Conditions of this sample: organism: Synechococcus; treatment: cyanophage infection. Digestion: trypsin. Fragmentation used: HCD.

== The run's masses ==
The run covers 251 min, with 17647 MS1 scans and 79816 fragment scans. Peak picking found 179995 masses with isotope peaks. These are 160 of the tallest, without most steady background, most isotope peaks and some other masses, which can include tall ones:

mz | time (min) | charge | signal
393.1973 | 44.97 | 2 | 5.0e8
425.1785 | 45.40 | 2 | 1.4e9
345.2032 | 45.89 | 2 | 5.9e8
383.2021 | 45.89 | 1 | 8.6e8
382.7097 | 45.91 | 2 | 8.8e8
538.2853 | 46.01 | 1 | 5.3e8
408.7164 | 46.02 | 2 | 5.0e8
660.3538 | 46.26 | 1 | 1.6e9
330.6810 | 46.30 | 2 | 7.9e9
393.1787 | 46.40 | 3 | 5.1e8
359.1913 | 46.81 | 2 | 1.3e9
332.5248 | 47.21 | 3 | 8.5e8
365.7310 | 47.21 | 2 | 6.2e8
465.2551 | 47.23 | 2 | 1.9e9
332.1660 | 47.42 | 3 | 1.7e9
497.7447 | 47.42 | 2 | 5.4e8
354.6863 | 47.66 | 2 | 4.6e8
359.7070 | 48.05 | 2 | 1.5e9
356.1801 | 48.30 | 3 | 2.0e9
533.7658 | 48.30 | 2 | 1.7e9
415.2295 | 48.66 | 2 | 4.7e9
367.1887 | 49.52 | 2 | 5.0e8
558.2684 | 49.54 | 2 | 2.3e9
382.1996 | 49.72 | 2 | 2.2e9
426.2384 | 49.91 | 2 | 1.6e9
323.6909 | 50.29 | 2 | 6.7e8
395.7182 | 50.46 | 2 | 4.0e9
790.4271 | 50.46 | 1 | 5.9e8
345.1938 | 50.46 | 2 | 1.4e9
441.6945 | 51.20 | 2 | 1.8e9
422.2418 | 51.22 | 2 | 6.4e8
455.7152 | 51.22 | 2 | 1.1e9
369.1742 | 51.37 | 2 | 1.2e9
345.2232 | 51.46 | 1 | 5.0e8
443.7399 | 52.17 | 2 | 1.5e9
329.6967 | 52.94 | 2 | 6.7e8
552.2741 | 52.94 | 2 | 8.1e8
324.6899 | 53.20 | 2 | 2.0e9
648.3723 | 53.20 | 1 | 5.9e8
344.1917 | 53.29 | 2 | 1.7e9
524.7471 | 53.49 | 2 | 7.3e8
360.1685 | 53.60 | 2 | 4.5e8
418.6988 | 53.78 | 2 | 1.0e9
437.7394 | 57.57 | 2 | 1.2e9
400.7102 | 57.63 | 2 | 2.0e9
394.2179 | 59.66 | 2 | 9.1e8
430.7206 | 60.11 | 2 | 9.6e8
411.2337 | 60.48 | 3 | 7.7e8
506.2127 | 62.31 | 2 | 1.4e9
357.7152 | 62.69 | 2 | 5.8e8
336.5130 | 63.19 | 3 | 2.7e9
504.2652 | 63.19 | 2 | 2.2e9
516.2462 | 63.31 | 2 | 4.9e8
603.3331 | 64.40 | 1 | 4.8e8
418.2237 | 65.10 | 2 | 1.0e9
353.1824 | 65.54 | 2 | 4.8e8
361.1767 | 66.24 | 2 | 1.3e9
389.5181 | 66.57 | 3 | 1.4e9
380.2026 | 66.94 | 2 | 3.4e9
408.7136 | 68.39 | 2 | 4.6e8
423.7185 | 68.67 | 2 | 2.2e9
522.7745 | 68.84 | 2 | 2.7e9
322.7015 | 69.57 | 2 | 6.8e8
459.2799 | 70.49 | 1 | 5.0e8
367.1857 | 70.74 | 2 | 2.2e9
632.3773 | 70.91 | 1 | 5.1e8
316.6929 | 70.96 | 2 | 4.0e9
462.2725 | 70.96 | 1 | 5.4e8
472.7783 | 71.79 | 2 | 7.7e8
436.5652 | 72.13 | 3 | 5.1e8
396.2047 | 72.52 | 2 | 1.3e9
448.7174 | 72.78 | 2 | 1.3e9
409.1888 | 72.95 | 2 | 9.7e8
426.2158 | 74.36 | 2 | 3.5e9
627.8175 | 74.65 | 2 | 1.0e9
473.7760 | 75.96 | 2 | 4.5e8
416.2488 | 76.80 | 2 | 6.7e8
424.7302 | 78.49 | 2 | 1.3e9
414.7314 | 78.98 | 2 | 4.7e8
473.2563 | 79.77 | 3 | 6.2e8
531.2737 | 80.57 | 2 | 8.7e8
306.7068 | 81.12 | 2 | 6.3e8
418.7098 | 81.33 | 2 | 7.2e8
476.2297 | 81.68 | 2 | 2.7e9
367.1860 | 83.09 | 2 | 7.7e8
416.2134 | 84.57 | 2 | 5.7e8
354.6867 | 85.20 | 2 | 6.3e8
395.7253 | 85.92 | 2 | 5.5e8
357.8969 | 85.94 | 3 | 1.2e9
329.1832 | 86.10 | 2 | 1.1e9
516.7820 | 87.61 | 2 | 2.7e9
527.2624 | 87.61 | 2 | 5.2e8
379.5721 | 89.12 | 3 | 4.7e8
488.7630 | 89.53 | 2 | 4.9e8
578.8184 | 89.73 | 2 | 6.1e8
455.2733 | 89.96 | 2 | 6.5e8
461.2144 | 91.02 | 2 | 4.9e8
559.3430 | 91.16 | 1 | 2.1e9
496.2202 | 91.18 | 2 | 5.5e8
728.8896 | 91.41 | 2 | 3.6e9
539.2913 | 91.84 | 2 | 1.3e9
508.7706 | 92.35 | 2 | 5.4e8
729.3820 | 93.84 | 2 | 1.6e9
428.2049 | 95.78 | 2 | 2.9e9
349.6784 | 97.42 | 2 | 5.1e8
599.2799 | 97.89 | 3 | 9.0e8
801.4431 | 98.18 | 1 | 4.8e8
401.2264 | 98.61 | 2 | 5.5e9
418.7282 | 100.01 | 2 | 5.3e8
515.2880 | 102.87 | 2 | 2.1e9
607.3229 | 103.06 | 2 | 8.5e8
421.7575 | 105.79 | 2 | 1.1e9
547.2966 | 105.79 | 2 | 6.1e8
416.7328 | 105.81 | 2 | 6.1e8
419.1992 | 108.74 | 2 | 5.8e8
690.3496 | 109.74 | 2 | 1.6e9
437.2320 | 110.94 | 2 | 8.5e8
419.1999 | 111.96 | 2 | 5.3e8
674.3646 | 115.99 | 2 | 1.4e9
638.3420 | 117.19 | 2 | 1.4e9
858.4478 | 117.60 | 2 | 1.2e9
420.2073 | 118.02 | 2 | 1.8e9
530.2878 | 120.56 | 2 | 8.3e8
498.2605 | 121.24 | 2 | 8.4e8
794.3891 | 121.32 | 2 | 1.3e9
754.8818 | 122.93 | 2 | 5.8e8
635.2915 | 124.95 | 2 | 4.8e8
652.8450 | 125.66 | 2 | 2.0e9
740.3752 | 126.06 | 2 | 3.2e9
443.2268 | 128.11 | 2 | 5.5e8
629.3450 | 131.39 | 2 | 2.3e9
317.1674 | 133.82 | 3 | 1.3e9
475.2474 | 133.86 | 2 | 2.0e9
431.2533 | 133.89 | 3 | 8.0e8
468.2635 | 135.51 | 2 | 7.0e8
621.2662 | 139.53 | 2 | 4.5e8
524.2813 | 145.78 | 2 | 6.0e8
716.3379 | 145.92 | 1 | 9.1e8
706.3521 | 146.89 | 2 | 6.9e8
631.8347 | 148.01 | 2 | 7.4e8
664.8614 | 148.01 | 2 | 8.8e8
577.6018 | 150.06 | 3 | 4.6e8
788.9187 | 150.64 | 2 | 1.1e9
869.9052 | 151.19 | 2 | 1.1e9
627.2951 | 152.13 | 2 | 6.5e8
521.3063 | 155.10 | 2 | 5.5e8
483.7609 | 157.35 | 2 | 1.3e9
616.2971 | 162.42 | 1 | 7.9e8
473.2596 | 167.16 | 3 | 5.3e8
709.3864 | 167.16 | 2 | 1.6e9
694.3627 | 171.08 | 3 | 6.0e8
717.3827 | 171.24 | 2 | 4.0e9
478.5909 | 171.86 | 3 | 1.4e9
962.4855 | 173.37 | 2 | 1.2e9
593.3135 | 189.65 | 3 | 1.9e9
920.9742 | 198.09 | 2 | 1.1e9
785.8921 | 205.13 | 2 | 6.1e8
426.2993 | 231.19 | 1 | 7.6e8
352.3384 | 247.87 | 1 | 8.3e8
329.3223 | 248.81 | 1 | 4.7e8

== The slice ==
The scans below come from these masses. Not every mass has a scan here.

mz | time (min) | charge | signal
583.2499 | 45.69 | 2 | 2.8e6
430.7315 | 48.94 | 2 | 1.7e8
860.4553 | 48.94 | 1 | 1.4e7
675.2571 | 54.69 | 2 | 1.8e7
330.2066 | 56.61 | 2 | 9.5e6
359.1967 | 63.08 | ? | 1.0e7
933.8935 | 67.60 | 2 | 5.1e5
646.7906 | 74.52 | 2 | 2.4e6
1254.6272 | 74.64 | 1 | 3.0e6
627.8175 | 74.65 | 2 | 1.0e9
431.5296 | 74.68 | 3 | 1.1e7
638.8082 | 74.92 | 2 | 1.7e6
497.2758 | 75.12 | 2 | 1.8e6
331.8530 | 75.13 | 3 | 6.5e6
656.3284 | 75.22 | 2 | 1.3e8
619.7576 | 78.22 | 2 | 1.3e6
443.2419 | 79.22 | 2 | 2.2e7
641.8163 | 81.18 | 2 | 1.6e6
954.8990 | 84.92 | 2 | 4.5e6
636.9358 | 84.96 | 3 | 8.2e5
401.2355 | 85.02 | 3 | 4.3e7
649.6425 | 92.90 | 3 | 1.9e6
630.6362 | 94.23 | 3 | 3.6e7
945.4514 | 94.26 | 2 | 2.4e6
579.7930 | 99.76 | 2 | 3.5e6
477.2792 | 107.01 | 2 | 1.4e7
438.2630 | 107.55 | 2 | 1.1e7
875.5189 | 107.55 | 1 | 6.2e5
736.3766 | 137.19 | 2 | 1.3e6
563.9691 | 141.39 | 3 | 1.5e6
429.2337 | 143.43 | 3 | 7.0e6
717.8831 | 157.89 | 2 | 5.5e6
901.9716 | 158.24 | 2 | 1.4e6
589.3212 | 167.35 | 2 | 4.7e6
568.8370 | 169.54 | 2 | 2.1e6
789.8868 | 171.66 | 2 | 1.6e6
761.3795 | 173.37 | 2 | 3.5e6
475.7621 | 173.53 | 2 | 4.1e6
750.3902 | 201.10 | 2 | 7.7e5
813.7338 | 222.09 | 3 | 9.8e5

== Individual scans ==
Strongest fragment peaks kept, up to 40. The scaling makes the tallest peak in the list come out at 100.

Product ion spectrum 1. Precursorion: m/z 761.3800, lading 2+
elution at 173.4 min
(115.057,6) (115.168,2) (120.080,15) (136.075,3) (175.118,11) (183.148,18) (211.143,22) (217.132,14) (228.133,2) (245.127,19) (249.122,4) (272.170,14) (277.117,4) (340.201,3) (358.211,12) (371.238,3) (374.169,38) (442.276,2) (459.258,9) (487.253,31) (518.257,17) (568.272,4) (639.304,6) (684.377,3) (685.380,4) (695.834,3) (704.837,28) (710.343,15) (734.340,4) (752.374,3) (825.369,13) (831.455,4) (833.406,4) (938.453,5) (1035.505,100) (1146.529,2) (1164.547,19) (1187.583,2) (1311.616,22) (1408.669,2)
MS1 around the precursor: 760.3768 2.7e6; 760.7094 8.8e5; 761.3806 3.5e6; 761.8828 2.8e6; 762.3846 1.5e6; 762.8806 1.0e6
What each peak is: y1 (175.118); y4 (568.272); y5 (639.304); y6 (710.343); y7 (825.369); y8 (938.453); y9 (1035.505); y9^2+ (518.257); y10 (1164.547); y11 (1311.616); y12 (1408.669); y12^2+ (704.837); b2 (211.143); b3 (358.211); b4 (487.253); y10-18 (1146.529); y12-18^2+ (695.834); b3-18 (340.201); a2 (183.148); a4 (459.258); parent-18^2+ (752.374); internal-PF-28 (217.132); internal-PF (245.127); internal-FE-28 (249.122); internal-FE (277.117); internal-PFE (374.169); Imm-F (120.080); Imm-Y (136.075)
Candidates:
1. LPFEPIDAATYER | 99%

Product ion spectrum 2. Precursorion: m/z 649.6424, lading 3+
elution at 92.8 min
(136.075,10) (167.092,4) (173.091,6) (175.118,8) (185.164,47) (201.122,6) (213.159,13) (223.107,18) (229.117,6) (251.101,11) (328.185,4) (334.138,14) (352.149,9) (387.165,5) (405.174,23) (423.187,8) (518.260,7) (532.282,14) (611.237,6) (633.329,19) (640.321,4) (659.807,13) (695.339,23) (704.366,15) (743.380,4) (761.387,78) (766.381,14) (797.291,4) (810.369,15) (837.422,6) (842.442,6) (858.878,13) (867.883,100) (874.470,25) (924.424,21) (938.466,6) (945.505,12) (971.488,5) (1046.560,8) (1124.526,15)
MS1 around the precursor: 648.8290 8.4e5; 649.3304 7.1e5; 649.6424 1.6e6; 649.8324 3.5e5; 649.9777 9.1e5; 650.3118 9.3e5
What each peak is: y1 (175.118); y6 (695.339); y7 (766.381); y8 (837.422); y9 (938.466); y11 (1124.526); y12^2+ (659.807); y15^2+ (810.369); y16^2+ (867.883); y17^2+ (924.424); b2 (213.159); b3 (328.185); y16-18^2+ (858.878); a2 (185.164); internal-TA (173.091); internal-ID-28 (201.122); internal-ID (229.117)
Candidates:
1. VIDTEAH[+57.0215]GETAAGSQTFR | 70%

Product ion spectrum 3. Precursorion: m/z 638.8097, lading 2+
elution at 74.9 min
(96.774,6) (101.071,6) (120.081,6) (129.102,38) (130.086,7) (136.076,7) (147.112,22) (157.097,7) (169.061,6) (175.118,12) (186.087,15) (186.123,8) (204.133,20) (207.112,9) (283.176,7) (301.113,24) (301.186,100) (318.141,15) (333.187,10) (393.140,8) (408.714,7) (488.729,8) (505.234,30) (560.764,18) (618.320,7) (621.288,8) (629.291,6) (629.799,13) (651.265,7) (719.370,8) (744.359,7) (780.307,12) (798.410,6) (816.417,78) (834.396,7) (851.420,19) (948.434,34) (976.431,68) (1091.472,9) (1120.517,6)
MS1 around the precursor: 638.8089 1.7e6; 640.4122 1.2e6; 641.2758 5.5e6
What each peak is: y1 (147.112); y2 (204.133); y3 (301.186); y8 (834.396); y11 (1120.517); y11^2+ (560.764); b2 (157.097); b7 (651.265); b8 (780.307); b10 (976.431); y1-17 (130.086); y2-18 (186.123); y3-18 (283.176); a2 (129.102); a10 (948.434); parent-18^2+ (629.799); internal-GQ (186.087); Imm-Q (101.071)
Candidates:
1. GVTGQADEPVPGK plus a sodium ion in place of a proton (+21.982 Da), site not determined | 90%

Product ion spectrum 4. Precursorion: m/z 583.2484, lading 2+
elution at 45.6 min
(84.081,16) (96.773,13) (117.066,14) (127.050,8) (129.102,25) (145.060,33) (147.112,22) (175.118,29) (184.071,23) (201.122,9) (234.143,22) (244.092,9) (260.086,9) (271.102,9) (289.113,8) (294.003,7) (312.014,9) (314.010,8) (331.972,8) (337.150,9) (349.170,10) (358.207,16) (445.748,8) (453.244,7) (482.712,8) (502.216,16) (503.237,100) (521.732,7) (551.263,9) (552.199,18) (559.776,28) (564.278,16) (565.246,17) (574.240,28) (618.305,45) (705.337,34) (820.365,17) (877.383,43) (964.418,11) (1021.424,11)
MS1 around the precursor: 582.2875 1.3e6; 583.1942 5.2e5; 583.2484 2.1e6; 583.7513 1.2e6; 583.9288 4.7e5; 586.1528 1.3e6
What each peak is: y1 (147.112); y2 (234.143); y3 (349.170); y6 (618.305); y7 (705.337); y8 (820.365); y9 (877.383); y10 (964.418); y10^2+ (482.712); b2 (145.060); b4 (289.113); y1-18 (129.102); y11-18^2+ (502.216); b2-18 (127.050); b3-18 (184.071); b4-18 (271.102); a2 (117.066); parent-18^2+ (574.240); internal-SGD (260.086); Imm-K-17 (84.081)
Candidates:
1. GSGSGDSPATDSK | 99%

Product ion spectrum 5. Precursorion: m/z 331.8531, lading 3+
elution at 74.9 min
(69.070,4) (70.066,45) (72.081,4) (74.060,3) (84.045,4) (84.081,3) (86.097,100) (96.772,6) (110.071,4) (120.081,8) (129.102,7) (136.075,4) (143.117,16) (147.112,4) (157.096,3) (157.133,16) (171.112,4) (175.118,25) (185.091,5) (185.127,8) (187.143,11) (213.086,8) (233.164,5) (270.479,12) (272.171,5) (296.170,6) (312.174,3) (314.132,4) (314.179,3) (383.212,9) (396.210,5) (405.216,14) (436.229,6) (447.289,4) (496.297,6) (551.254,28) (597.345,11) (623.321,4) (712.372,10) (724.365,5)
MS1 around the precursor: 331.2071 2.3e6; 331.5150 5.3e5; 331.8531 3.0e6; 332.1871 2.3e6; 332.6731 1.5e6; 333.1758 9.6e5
What each peak is: y1 (175.118); y2 (312.174); y3 (383.212); y4 (496.297); y5 (597.345); y6 (712.372); y7^2+ (405.216); y7^3+ (270.479); b2 (185.127); y7-18^2+ (396.210); a2 (157.133); internal-PD-28 (185.091); internal-PD (213.086); internal-PDT (314.132); Imm-P (70.066); Imm-T (74.060); Imm-L/I (86.097); Imm-H (110.071)
Candidates:
1. IAPDTLAHR | 99%

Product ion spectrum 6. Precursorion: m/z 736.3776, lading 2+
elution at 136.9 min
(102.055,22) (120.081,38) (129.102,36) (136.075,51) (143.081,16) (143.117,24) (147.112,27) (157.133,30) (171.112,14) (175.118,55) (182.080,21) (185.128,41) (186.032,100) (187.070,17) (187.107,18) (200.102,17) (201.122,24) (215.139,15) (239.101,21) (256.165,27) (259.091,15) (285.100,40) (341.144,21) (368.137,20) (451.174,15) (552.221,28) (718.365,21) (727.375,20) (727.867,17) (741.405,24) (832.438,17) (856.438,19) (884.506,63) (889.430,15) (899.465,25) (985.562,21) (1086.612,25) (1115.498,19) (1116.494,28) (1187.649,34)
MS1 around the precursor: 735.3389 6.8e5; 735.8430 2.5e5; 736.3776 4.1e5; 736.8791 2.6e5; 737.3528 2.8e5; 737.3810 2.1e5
What each peak is: y1 (175.118); y6 (727.375); y7 (856.438); parent-17^2+ (727.867); Imm-E (102.055)
Candidates:
1. M[+15.9949]IELLEQPQQAR | 60%
2. TSSRSSRSTTTTAK at M+1 | 15%
Another sequence also explains some of the peaks.

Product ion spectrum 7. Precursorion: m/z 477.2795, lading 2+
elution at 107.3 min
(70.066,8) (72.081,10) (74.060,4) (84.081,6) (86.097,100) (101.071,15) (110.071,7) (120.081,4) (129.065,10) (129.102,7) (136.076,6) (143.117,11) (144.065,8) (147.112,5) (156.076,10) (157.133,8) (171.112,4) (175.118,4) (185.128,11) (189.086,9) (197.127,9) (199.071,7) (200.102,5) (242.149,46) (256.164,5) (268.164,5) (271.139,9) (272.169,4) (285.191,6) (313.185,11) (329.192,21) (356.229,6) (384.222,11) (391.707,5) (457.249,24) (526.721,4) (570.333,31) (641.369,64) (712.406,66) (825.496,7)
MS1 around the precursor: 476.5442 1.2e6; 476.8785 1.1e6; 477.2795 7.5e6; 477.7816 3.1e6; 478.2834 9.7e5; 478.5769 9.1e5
What each peak is: y1 (175.118); y2 (272.169); y3 (329.192); y4 (457.249); y5 (570.333); y6 (641.369); y7 (712.406); y8 (825.496); b2 (129.065); b3 (242.149); b4 (313.185); b5 (384.222); a2 (101.071); a4 (285.191); a5 (356.229); internal-AL-28 (157.133); internal-AL (185.128); internal-ALA (256.164); Imm-P (70.066); Imm-L/I (86.097)
Candidates:
1. GALAAIQGPR | 99%

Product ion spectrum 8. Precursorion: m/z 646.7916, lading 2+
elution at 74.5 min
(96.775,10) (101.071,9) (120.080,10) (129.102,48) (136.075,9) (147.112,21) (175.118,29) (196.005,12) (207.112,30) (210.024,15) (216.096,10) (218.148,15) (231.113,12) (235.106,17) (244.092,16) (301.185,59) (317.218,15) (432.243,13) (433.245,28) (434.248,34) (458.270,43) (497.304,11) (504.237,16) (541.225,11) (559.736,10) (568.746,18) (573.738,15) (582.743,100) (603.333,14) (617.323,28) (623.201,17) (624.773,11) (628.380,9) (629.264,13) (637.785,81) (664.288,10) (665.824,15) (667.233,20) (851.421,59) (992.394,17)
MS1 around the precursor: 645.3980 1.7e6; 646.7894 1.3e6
What each peak is: y1 (147.112); y3 (301.185); y5 (497.304); y11^2+ (568.746); b7 (667.233); b10 (992.394); y11-18^2+ (559.736); a2 (129.102); parent-18^2+ (637.785); Imm-Q (101.071)
Candidates:
1. GVTGQADEPVPGK with a calcium ion in place of two protons (+37.947 Da) (unlocalised) | 40%

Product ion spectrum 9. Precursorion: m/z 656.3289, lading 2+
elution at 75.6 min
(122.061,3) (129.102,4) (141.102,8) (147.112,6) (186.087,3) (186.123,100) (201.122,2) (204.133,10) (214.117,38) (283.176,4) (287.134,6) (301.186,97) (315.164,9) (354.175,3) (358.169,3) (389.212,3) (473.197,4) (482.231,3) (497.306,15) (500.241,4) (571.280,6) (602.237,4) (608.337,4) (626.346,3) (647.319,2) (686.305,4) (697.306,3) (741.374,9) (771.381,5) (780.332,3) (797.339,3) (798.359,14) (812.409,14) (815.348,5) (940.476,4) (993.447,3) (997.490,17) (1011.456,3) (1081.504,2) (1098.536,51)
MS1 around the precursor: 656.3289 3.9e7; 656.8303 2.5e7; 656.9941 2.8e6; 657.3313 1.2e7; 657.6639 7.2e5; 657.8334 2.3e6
Relative to scan 3, the neutral mass is about 35.04 Da heavier. Shared peaks include scan 3's y1, y2 and y3. Moved by the same mass: scan 3's b7 to 686.305, b8 to 815.348.
What each peak is: y1 (147.112); y2 (204.133); y3 (301.186); y5 (497.306); y6 (626.346); y7 (741.374); y8 (812.409); y9 (940.476); y10 (997.490); y11 (1098.536); b2 (214.117); b3 (315.164); b5 (500.241); b6 (571.280); b7 (686.305); b8 (815.348); y1-18 (129.102); y3-18 (283.176); y6-18 (608.337); y11-17 (1081.504); b4-18 (354.175); b5-18 (482.231); b8-18 (797.339); a2 (186.123); parent-18^2+ (647.319); internal-GQ (186.087); internal-VT (201.122); internal-TGQ (287.134); internal-TGQA (358.169)
Candidates:
1. [+57.0215]-GVTGQADEPVPGK | 60%

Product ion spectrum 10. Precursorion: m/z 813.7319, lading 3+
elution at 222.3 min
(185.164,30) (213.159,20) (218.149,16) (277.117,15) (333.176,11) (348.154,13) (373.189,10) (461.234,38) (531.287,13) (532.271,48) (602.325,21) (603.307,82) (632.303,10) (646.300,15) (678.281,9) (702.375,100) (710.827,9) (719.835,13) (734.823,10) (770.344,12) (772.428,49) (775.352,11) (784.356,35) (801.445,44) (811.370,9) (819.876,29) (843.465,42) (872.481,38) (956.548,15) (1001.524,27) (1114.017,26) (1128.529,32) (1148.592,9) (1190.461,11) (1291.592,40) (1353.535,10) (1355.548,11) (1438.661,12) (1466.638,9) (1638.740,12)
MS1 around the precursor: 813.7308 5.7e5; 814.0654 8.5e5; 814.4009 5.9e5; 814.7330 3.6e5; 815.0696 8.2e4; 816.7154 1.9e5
What each peak is: y2 (218.149); y3 (333.176); y5 (461.234); y6 (532.271); y7 (603.307); y8 (702.375); y9 (801.445); y10 (872.481); y11 (1001.524); y12 (1148.592); y21^2+ (1114.017); b2 (213.159); b10 (1128.529); b11 (1291.592); b11^2+ (646.300); b12 (1438.661); b12^2+ (719.835); b13^2+ (784.356); b14 (1638.740); b14^2+ (819.876); b12-18^2+ (710.827); b13-18^2+ (775.352); a2 (185.164); internal-FE (277.117); internal-FEA (348.154)
Candidates:
1. VLTDERPMADYFEAVVAAGADAK | 99%

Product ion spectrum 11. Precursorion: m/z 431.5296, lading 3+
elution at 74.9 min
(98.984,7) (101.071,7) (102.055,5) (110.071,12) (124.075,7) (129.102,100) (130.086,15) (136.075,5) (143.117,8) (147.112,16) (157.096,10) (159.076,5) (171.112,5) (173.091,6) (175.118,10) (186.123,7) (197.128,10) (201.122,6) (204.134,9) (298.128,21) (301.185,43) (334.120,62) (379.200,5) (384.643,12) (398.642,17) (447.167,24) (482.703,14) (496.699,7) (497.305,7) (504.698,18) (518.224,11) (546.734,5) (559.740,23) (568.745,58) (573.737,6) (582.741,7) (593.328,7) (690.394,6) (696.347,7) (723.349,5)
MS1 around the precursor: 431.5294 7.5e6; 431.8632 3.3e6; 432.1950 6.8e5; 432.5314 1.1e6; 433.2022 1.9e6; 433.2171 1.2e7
Relative to scan 3, the neutral mass is about 15.96 Da heavier. The peaks in common include that scan's b2, y1, y2 and y3. Shifted by that mass, divided by the ion's charge: that scan's y11^2+ to 568.745.
What each peak is: y1 (147.112); y2 (204.134); y3 (301.185); y5 (497.305); y10^2+ (518.224); y11^2+ (568.745); b2 (157.096); y1-17 (130.086); y2-18 (186.123); y11-18^2+ (559.740); a2 (129.102); internal-TG (159.076); internal-PV (197.128); internal-VT (201.122); Imm-Q (101.071); Imm-E (102.055)
Candidates:
1. GVTGQADEPVPGK and a calcium ion in place of two protons (+37.947 Da), position not fixed by the fragments | 90%

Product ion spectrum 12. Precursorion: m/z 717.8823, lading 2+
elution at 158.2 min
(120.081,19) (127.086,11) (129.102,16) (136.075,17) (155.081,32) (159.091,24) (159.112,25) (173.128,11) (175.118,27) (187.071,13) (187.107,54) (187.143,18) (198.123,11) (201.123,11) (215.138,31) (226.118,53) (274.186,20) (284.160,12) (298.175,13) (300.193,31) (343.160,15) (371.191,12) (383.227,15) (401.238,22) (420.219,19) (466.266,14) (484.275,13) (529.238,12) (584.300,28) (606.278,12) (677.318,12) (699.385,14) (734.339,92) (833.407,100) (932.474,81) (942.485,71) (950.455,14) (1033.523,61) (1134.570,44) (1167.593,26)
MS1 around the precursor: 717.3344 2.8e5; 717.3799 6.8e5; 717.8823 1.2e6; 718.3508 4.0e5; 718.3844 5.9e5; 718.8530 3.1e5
What each peak is: y1 (175.118); y2 (274.186); y8 (942.485); y10 (1167.593); y10^2+ (584.300); b2 (155.081); a2 (127.086)
Candidates:
1. GPLPQPLIDDDVR | 90%
Apparently also in the isolation window: SVITTVVGAADSASR [z=2] - b2 (187.107); b3 (300.193); b4 (401.238); y4 (420.219); y6 (606.278); y7 (677.318); y8 (734.339); y9 (833.407); y10 (932.474); y11 (1033.523); y12 (1134.570)

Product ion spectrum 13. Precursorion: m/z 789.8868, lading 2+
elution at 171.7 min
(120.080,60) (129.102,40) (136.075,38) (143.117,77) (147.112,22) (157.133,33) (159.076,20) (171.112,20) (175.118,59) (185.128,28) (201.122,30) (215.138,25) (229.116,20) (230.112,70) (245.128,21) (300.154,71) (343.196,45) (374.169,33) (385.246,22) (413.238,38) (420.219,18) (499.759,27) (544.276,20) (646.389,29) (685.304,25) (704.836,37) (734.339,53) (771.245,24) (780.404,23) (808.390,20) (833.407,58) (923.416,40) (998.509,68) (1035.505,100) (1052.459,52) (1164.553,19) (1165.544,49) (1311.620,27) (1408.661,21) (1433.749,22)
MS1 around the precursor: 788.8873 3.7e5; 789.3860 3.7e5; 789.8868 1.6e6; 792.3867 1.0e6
What each peak is: y1 (175.118); y9 (1035.505); y10 (1164.553); y11 (1311.620); y12 (1408.661); y12^2+ (704.836); b1 (171.112); b4 (544.276); a1 (143.117); internal-IDA (300.154); internal-PFE (374.169); Imm-F (120.080); Imm-Y (136.075)
Candidates:
1. [+57.0215]-LPFEPIDAATYER | 40%

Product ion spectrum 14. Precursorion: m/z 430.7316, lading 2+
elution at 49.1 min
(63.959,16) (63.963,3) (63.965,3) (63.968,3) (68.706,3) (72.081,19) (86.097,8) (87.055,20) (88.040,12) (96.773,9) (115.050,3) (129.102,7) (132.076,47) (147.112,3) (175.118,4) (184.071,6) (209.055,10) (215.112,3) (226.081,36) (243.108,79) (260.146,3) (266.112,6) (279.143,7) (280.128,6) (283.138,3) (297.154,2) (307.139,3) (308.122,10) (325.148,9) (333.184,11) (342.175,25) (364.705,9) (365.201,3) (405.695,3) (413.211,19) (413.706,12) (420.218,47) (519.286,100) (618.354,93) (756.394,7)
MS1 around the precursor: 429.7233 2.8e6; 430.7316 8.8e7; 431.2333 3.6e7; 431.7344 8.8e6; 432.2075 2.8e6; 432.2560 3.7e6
What each peak is: y1 (175.118); y3 (333.184); y4 (420.218); y5 (519.286); y5^2+ (260.146); y6 (618.354); b2 (243.108); b3 (342.175); y7-18^2+ (364.705); b2-17 (226.081); b3-17 (325.148); a1 (87.055); a2 (215.112); Imm-V (72.081)
Candidates:
1. NQVVSGTR | 99%

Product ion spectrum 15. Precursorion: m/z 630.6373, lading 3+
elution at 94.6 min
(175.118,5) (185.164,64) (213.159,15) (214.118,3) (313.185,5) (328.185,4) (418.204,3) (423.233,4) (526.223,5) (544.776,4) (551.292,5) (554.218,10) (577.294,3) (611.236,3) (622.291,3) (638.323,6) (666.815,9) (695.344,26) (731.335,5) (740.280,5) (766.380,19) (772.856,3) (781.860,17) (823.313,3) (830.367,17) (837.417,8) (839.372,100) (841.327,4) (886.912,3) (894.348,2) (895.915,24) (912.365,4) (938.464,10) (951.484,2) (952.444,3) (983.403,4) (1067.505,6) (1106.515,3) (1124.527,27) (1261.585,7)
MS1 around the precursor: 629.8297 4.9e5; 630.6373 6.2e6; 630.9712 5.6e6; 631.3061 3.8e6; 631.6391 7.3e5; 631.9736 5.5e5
What each peak is: y1 (175.118); y3 (423.233); y4 (551.292); y5 (638.323); y6 (695.344); y8 (837.417); y9 (938.464); y10 (1067.505); y12 (1261.585); y13^2+ (666.815); y14^2+ (731.335); y15^2+ (781.860); y16^2+ (839.372); y17^2+ (895.915); b2 (213.159); b3 (328.185); y12-18^2+ (622.291); y15-18^2+ (772.856); y16-18^2+ (830.367); y17-18^2+ (886.912); b11-18 (1106.515); a2 (185.164)
Candidates:
1. VIDTEAHGETAAGSQTFR | 99%

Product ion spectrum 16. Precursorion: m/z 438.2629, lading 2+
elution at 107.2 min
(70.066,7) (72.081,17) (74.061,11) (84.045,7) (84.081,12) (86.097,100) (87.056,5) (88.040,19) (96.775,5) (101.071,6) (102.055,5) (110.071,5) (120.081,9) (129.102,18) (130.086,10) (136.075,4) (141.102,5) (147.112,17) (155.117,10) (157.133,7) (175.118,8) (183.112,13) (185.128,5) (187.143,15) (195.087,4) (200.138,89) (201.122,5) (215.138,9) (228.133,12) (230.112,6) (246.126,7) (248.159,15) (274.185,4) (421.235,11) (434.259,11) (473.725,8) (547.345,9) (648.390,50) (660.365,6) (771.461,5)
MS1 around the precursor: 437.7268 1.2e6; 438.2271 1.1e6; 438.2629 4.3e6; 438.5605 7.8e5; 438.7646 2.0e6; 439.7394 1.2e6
What each peak is: y1 (147.112); y2 (248.159); y4 (434.259); y5 (547.345); y6 (648.390); b2 (228.133); y1-18 (129.102); y1-17 (130.086); a1 (87.056); a2 (200.138); internal-LS-18 (183.112); internal-IT-28 (187.143); internal-LS (201.122); internal-IT (215.138); Imm-V (72.081); Imm-T (74.061); Imm-K-17 (84.081); Imm-L/I (86.097)
Candidates:
1. NITLSVTK | 99%

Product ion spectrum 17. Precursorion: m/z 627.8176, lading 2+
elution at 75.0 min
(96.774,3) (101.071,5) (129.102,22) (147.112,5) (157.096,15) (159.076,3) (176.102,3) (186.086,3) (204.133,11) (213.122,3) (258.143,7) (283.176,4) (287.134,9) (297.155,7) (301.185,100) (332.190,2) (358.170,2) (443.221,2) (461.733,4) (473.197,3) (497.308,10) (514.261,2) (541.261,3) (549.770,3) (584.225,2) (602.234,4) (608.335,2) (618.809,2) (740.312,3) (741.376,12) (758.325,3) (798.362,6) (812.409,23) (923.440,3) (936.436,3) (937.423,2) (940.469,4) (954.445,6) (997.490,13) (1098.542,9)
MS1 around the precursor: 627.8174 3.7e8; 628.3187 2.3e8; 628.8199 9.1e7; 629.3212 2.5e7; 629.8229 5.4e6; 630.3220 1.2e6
Against scan 3, the neutral mass is about 21.98 Da lighter. Recurring here: that scan's b2, y1, y2 and y3. Moved by the same mass, divided by the ion's charge: that scan's b8 to 758.325, b10 to 954.445, y8 to 812.409, y11 to 1098.542, y11^2+ to 549.770.
What each peak is: y1 (147.112); y2 (204.133); y3 (301.185); y5 (497.308); y7 (741.376); y8 (812.409); y9 (940.469); y10 (997.490); y11 (1098.542); y11^2+ (549.770); b2 (157.096); b3 (258.143); b5 (443.221); b6 (514.261); b8 (758.325); b10 (954.445); y3-18 (283.176); y6-18 (608.335); y9-17 (923.440); y9-18^2+ (461.733); y11-17^2+ (541.261); b4-18 (297.155); b8-18 (740.312); b10-18 (936.436); b10-17 (937.423); a2 (129.102); parent-18^2+ (618.809); internal-TG (159.076); internal-GQ (186.086); internal-TGQ (287.134); internal-TGQA (358.170); Imm-Q (101.071)
Candidates:
1. GVTGQADEPVPGK | 99%

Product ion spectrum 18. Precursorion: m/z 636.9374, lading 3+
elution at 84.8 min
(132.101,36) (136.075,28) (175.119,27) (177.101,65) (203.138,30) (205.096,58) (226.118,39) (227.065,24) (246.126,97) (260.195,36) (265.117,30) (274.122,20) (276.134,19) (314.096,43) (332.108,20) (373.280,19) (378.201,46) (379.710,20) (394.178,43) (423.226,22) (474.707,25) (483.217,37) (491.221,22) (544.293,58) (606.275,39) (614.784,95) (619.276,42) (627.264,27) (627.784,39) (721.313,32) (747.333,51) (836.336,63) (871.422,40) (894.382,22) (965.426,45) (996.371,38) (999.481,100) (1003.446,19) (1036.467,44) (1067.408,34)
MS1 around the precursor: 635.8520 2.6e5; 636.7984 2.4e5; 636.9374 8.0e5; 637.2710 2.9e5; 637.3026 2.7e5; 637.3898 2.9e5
What each peak is: y1 (175.119); y5 (491.221); y6 (619.276); y8 (747.333); y10 (1003.446); y12^2+ (614.784); b3 (332.108); y12-17^2+ (606.275); b2-18 (227.065); b3-18 (314.096); internal-EPQQ (483.217); Imm-Y (136.075)
Candidates:
1. [+42.0106]-SDSYGEPQQQGAQGDGSR | 90%

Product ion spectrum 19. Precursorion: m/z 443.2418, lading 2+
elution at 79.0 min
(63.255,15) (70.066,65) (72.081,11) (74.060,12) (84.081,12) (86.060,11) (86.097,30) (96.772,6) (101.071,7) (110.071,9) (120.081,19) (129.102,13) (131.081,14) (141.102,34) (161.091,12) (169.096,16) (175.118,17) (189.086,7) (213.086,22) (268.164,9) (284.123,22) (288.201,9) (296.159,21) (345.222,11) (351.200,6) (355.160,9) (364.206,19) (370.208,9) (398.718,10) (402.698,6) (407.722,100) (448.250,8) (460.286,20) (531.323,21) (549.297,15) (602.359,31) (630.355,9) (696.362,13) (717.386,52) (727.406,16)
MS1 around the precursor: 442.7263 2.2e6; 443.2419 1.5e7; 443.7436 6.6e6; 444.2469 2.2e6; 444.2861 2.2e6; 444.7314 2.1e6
What each peak is: y1 (175.118); y2 (288.201); y4 (460.286); y5 (531.323); y6 (602.359); y7 (717.386); y8^2+ (407.722); b2 (169.096); b3 (284.123); b4 (355.160); y8-18^2+ (398.718); a2 (141.102); internal-PD (213.086); Imm-P (70.066); Imm-T (74.060); Imm-L/I (86.097)
Candidates:
1. APDAATALR | 99%

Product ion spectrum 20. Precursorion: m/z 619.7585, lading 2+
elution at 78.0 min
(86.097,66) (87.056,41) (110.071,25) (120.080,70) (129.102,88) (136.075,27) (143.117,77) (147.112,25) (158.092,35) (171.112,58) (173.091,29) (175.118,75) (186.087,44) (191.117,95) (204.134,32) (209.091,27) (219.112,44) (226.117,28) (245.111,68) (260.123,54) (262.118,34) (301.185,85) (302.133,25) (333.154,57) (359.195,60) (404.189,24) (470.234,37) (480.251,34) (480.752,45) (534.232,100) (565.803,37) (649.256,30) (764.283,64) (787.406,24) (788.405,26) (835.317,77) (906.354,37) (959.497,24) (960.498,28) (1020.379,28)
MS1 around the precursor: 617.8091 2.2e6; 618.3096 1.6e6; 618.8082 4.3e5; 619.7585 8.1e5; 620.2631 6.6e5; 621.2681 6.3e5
What each peak is: y1 (175.118); y4 (534.232); y5 (649.256); y6 (764.283); y7 (835.317); y8 (906.354); b2 (219.112); b3 (333.154); b4 (404.189); y1-17 (158.092); y4-64 (470.234); a2 (191.117); Imm-N (87.056); Imm-F (120.080)
Candidates:
1. AFNAADDPM[+15.9949]DR | 95%

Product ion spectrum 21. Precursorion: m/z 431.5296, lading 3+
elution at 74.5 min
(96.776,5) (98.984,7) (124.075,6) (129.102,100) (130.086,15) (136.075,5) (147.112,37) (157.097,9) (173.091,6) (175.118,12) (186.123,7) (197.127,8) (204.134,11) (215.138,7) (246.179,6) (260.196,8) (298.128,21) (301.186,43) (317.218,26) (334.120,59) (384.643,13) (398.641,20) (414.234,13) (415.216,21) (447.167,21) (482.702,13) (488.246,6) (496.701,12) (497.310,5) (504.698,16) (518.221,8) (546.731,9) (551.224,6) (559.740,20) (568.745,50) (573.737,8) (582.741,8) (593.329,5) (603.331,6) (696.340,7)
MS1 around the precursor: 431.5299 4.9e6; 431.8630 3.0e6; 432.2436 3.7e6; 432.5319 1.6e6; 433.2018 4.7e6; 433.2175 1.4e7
The same precursor as scan 11 and at about the same time. Recurring here: that scan's b2, y1, y2, y3, y5, y10^2+ and y11^2+.
What each peak is: y1 (147.112); y2 (204.134); y3 (301.186); y5 (497.310); y10^2+ (518.221); y11^2+ (568.745); b2 (157.097); y1-17 (130.086); y2-18 (186.123); y11-18^2+ (559.740); a2 (129.102); internal-PV (197.127)
Candidates:
1. GVTGQADEPVPGK with a calcium ion in place of two protons (+37.947 Da) (unlocalised) | 90%

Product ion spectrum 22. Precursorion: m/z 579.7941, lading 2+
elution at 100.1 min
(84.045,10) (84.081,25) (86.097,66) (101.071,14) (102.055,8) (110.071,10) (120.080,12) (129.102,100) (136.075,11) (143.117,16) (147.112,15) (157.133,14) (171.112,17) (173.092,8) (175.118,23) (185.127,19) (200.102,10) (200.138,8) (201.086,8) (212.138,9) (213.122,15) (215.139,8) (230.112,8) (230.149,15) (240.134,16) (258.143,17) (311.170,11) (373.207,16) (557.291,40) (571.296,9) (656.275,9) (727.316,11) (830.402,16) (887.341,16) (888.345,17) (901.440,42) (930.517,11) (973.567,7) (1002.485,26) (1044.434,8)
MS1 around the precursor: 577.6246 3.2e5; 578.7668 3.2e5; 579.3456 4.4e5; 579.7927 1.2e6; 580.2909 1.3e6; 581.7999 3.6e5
What each peak is: y1 (147.112); y3 (373.207); y5 (557.291); y7 (830.402); y8 (901.440); y9 (1002.485); b2 (258.143); b2-18 (240.134); b3-18 (311.170); a1 (129.102); a2 (230.149); internal-TA (173.092); Imm-E-18 (84.045); Imm-K-17 (84.081); Imm-L/I (86.097); Imm-E (102.055)
Candidates:
1. [+57.0215]-VTAC[+57.0215]IPSPEK | 80%

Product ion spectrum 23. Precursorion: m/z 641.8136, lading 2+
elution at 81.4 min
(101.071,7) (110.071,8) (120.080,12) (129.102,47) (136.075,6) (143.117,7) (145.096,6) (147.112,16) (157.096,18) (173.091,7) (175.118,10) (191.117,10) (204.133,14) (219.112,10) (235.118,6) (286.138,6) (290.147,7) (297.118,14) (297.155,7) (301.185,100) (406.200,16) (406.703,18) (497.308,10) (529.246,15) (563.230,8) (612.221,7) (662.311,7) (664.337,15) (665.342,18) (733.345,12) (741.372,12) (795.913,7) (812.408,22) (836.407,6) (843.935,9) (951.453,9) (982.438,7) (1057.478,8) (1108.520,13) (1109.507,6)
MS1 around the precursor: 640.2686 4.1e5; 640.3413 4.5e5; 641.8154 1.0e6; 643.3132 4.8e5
Relative to scan 17, this peptide measures about 27.99 Da heavier. Recurring here: scan 17's b2, y1, y2, y3, y5, y7 and y8. Shifted by that mass: scan 17's b3 to 286.138, b10 to 982.438.
What each peak is: y1 (147.112); y2 (204.133); y3 (301.185); y5 (497.308); y7 (741.372); y8 (812.408); b2 (157.096); b3 (286.138); b10 (982.438); y11-18 (1108.520); y11-17 (1109.507); a2 (129.102); Imm-Q (101.071)
Candidates:
1. GVT[+27.9949]GQADEPVPGK | 85%

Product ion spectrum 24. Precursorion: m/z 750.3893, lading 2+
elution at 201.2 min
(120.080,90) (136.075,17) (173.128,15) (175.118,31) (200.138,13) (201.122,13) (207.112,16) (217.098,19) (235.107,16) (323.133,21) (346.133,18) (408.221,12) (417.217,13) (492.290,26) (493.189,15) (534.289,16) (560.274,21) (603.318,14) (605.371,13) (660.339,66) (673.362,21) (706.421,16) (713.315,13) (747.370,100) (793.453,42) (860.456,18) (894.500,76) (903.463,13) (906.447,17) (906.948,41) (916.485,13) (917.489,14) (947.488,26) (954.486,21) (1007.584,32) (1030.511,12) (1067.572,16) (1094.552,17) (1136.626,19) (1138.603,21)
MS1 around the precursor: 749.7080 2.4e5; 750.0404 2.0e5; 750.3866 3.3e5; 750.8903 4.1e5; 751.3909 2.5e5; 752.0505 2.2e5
What each peak is: y1 (175.118); y4 (492.290); y5 (605.371); y6 (706.421); y7 (793.453); y8 (894.500); y9 (1007.584); y10 (1136.626); b2 (235.107); b4 (493.189); b2-18 (217.098); a2 (207.112); Imm-F (120.080)
Candidates:
1. FSEELTSTIGFLR | 99%

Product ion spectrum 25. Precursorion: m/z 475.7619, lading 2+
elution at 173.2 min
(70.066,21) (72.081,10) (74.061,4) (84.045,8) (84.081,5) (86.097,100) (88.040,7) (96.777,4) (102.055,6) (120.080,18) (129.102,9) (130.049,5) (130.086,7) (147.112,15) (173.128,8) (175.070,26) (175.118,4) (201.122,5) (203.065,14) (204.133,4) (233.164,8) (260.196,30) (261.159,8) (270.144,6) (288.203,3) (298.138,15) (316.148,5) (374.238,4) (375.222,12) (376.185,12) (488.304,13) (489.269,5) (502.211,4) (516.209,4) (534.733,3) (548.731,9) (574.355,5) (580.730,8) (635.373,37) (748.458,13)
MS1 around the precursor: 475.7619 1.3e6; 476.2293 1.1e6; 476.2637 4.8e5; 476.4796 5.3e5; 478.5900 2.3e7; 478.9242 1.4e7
What each peak is: y1 (147.112); y2 (260.196); y3 (375.222); y4 (488.304); y5 (635.373); y6 (748.458); b2 (203.065); b3 (316.148); y1-18 (129.102); y1-17 (130.086); b3-18 (298.138); a1 (88.040); a2 (175.070); internal-SL-28 (173.128); internal-SL (201.122); internal-LF-28 (233.164); internal-LF (261.159); internal-FID (376.185); internal-LFID (489.269); Imm-K-17 (84.081); Imm-L/I (86.097); Imm-F (120.080)
Candidates:
1. DSLFIDIK | 99%

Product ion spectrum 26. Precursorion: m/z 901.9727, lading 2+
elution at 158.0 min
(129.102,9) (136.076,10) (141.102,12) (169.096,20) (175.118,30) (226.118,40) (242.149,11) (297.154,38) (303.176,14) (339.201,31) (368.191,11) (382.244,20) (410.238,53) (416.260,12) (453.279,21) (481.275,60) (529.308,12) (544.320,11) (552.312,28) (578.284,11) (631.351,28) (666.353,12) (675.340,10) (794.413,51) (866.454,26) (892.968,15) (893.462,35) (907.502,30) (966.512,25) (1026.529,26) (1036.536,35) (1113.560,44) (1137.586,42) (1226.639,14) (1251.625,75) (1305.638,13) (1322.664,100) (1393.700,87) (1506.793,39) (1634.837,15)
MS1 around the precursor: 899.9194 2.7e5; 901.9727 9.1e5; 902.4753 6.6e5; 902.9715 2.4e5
What each peak is: y1 (175.118); y2 (303.176); y3 (416.260); y4 (544.320); y5 (631.351); y6 (794.413); y7 (907.502); y8 (1036.536); y9 (1137.586); y10 (1251.625); y11 (1322.664); y12 (1393.700); y13 (1506.793); y14 (1634.837); y15^2+ (866.454); b2 (169.096); b3 (297.154); b4 (410.238); b5 (481.275); b6 (552.312); b7 (666.353); y11-17 (1305.638); a2 (141.102); a4 (382.244); a5 (453.279); parent-18^2+ (892.968); parent-17^2+ (893.462); internal-PQ (226.118); internal-QL (242.149); internal-PQL (339.201); Imm-Y (136.076)
Candidates:
1. APQLAANTEIYSQLQR | 99%

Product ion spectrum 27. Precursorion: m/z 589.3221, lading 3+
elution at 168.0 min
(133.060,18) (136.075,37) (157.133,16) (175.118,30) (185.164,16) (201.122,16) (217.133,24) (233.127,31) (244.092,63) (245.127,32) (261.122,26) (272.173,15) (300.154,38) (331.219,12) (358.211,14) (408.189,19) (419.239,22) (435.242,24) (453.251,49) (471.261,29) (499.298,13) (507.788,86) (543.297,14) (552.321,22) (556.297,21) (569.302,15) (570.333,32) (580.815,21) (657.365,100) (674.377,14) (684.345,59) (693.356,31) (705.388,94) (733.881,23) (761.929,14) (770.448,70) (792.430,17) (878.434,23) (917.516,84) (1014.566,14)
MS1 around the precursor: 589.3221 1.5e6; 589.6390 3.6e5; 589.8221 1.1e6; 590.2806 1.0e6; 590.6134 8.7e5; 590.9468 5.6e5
What each peak is: y1 (175.118); y2 (331.219); y4 (543.297); y12^2+ (705.388); y13^2+ (761.929); b2 (244.092)
Candidates:
1. DQIPLVVIETDPDRR | 90%

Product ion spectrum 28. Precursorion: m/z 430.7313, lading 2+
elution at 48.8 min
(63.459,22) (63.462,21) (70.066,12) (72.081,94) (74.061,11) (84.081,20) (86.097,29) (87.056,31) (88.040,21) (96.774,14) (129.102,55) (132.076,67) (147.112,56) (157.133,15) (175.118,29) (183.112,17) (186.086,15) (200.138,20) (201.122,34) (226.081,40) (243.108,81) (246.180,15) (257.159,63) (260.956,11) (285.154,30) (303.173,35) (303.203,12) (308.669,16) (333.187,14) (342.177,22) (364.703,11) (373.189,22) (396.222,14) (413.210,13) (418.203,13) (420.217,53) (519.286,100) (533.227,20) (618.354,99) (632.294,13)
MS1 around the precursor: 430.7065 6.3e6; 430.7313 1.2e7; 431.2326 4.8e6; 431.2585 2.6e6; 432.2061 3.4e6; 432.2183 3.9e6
The same precursor as scan 14 and at about the same time. Shared peaks include scan 14's b2, b3, y1, y3, y4, y5 and y6.
What each peak is: y1 (175.118); y3 (333.187); y4 (420.217); y5 (519.286); y6 (618.354); b2 (243.108); b3 (342.177); y7-18^2+ (364.703); b2-17 (226.081); a1 (87.056); Imm-V (72.081); Imm-T (74.061)
Candidates:
1. NQVVSGTR | 99%

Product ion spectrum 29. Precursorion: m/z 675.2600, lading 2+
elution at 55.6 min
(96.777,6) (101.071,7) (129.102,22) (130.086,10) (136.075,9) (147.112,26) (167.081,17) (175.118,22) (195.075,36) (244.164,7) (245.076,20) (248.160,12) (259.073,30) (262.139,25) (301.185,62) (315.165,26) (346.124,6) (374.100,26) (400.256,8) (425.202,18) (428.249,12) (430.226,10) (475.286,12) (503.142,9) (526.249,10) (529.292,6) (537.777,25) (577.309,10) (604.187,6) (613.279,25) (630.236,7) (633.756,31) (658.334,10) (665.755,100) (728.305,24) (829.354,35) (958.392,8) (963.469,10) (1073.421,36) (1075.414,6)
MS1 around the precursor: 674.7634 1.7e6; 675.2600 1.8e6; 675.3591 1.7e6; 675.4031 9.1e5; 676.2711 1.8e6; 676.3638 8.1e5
What each peak is: y1 (147.112); y2 (262.139); y3 (425.202); y4 (526.249); y5 (613.279); y6 (728.305); y7 (829.354); y8 (958.392); y9 (1073.421); y1-18 (129.102); y1-17 (130.086); b2-17 (259.073); b3-17 (374.100); b4-17 (503.142); b5-17 (604.187); a1 (101.071); parent-18^2+ (665.755); internal-DE (245.076); internal-DET (346.124); Imm-Y (136.075)
Candidates:
1. QM[+15.9949]DETDSTYDK at M+1 | 80%
2. Q[+0.9840]M[+15.9949]DETDSTYDK | 5%
A deamidated peptide is hard to tell from a heavier isotope of the unmodified one.

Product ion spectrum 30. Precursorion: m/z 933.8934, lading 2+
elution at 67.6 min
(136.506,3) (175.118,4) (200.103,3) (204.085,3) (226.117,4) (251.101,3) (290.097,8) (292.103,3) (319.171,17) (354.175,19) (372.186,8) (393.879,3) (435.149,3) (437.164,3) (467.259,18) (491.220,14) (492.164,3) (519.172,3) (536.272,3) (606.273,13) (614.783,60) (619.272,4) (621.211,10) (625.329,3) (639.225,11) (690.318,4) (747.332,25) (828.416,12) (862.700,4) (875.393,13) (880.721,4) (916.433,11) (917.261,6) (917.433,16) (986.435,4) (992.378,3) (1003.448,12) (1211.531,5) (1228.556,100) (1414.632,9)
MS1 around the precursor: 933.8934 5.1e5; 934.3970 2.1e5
Against scan 18, the neutral mass is about 42.02 Da lighter. The peaks in common include scan 18's y1, y5, y6, y8, y10 and y12^2+. Moved by the same mass: scan 18's b3 to 290.097.
What each peak is: y1 (175.118); y3 (319.171); y5 (491.220); y6 (619.272); y7 (690.318); y8 (747.332); y9 (875.393); y10 (1003.448); y12 (1228.556); y12^2+ (614.783); y14 (1414.632); b3 (290.097); b6 (639.225); b9 (992.378); y10-17 (986.435); y12-17 (1211.531); y12-17^2+ (606.273); b4-18 (435.149); b5-18 (492.164); b6-18 (621.211); internal-AQ (200.103); internal-PQ (226.117); internal-SY (251.101); internal-PQQ (354.175); internal-SYGE (437.164)
Candidates:
1. SDSYGEPQQQGAQGDGSR | 99%

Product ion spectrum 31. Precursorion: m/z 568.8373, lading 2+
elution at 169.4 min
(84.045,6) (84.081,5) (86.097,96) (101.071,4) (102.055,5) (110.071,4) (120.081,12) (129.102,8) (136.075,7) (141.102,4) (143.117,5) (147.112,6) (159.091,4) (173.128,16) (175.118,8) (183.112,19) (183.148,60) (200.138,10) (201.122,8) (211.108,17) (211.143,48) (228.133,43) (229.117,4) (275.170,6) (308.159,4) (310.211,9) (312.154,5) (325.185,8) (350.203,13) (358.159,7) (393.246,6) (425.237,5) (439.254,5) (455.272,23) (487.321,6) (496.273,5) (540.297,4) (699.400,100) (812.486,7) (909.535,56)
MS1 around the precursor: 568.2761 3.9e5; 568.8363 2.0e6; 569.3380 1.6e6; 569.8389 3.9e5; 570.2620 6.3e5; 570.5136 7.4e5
What each peak is: y1 (147.112); y3 (275.170); y5 (487.321); y7 (699.400); y7^2+ (350.203); y8 (812.486); y9 (909.535); y9^2+ (455.272); b2 (228.133); b3 (325.185); y1-18 (129.102); b2-17 (211.108); b3-17 (308.159); a2 (200.138); internal-PL-28 (183.148); internal-PL (211.143); internal-PDV (312.154); internal-LPDV (425.237); internal-PDVLA (496.273); Imm-K-17 (84.081); Imm-L/I (86.097)
Candidates:
1. LNPLPDVLAGK | 99%

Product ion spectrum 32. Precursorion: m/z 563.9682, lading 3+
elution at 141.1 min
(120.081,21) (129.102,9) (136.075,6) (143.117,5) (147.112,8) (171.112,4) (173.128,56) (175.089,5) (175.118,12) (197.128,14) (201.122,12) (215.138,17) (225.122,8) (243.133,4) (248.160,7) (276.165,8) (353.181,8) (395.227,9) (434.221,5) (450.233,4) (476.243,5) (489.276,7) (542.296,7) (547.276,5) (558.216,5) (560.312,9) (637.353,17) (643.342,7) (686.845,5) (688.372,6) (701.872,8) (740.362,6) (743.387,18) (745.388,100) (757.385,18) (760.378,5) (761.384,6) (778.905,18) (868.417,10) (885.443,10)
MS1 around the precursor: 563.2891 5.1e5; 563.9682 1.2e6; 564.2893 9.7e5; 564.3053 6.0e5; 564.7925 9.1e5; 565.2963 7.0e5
What each peak is: y1 (175.118); y2 (276.165); y4 (476.243); y5 (547.276); y11^2+ (637.353); y12^2+ (701.872); y13^2+ (745.388); b2 (201.122); b12^2+ (643.342); a2 (173.128); Imm-F (120.081)
Candidates:
1. SISEVRPINFAAETR | 99%

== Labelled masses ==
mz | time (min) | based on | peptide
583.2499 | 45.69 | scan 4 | GSGSGDSPATDSK
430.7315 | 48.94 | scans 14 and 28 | NQVVSGTR
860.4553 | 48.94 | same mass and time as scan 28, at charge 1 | NQVVSGTR
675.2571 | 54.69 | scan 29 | QM[+15.9949]DETDSTYDK at M+1 (uncertain)
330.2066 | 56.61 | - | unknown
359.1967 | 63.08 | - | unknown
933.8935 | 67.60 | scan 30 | SDSYGEPQQQGAQGDGSR
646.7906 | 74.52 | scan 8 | GVTGQADEPVPGK + a calcium ion in place of two protons (+37.947 Da) (site open) (only a guess)
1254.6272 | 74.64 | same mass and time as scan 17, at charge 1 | GVTGQADEPVPGK
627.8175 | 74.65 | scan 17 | GVTGQADEPVPGK
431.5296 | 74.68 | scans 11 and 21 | GVTGQADEPVPGK plus a calcium ion in place of two protons (+37.947 Da), site not determined
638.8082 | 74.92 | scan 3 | GVTGQADEPVPGK plus a sodium ion in place of a proton (+21.982 Da), site not determined
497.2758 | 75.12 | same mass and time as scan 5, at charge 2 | IAPDTLAHR
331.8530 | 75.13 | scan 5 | IAPDTLAHR
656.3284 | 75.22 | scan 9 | [+57.0215]-GVTGQADEPVPGK (uncertain)
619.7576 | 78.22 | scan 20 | AFNAADDPM[+15.9949]DR
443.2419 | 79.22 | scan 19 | APDAATALR
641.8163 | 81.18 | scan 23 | GVT[+27.9949]GQADEPVPGK
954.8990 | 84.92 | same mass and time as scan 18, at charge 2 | [+42.0106]-SDSYGEPQQQGAQGDGSR
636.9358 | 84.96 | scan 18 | [+42.0106]-SDSYGEPQQQGAQGDGSR
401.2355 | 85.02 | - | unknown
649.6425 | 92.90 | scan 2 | VIDTEAH[+57.0215]GETAAGSQTFR (uncertain)
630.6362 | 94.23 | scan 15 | VIDTEAHGETAAGSQTFR
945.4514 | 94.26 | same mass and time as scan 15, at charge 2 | VIDTEAHGETAAGSQTFR
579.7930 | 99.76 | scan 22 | [+57.0215]-VTAC[+57.0215]IPSPEK (uncertain)
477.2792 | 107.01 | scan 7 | GALAAIQGPR
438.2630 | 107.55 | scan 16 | NITLSVTK
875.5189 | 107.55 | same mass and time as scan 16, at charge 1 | NITLSVTK
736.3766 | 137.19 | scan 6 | M[+15.9949]IELLEQPQQAR (uncertain)
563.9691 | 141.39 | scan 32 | SISEVRPINFAAETR
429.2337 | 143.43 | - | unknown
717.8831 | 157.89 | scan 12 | GPLPQPLIDDDVR
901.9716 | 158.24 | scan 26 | APQLAANTEIYSQLQR
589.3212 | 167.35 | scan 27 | DQIPLVVIETDPDRR
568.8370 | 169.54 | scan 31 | LNPLPDVLAGK
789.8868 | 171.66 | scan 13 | [+57.0215]-LPFEPIDAATYER (only a guess)
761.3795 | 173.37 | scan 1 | LPFEPIDAATYER
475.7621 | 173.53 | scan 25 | DSLFIDIK
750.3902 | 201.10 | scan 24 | FSEELTSTIGFLR
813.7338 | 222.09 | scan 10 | VLTDERPMADYFEAVVAAGADAK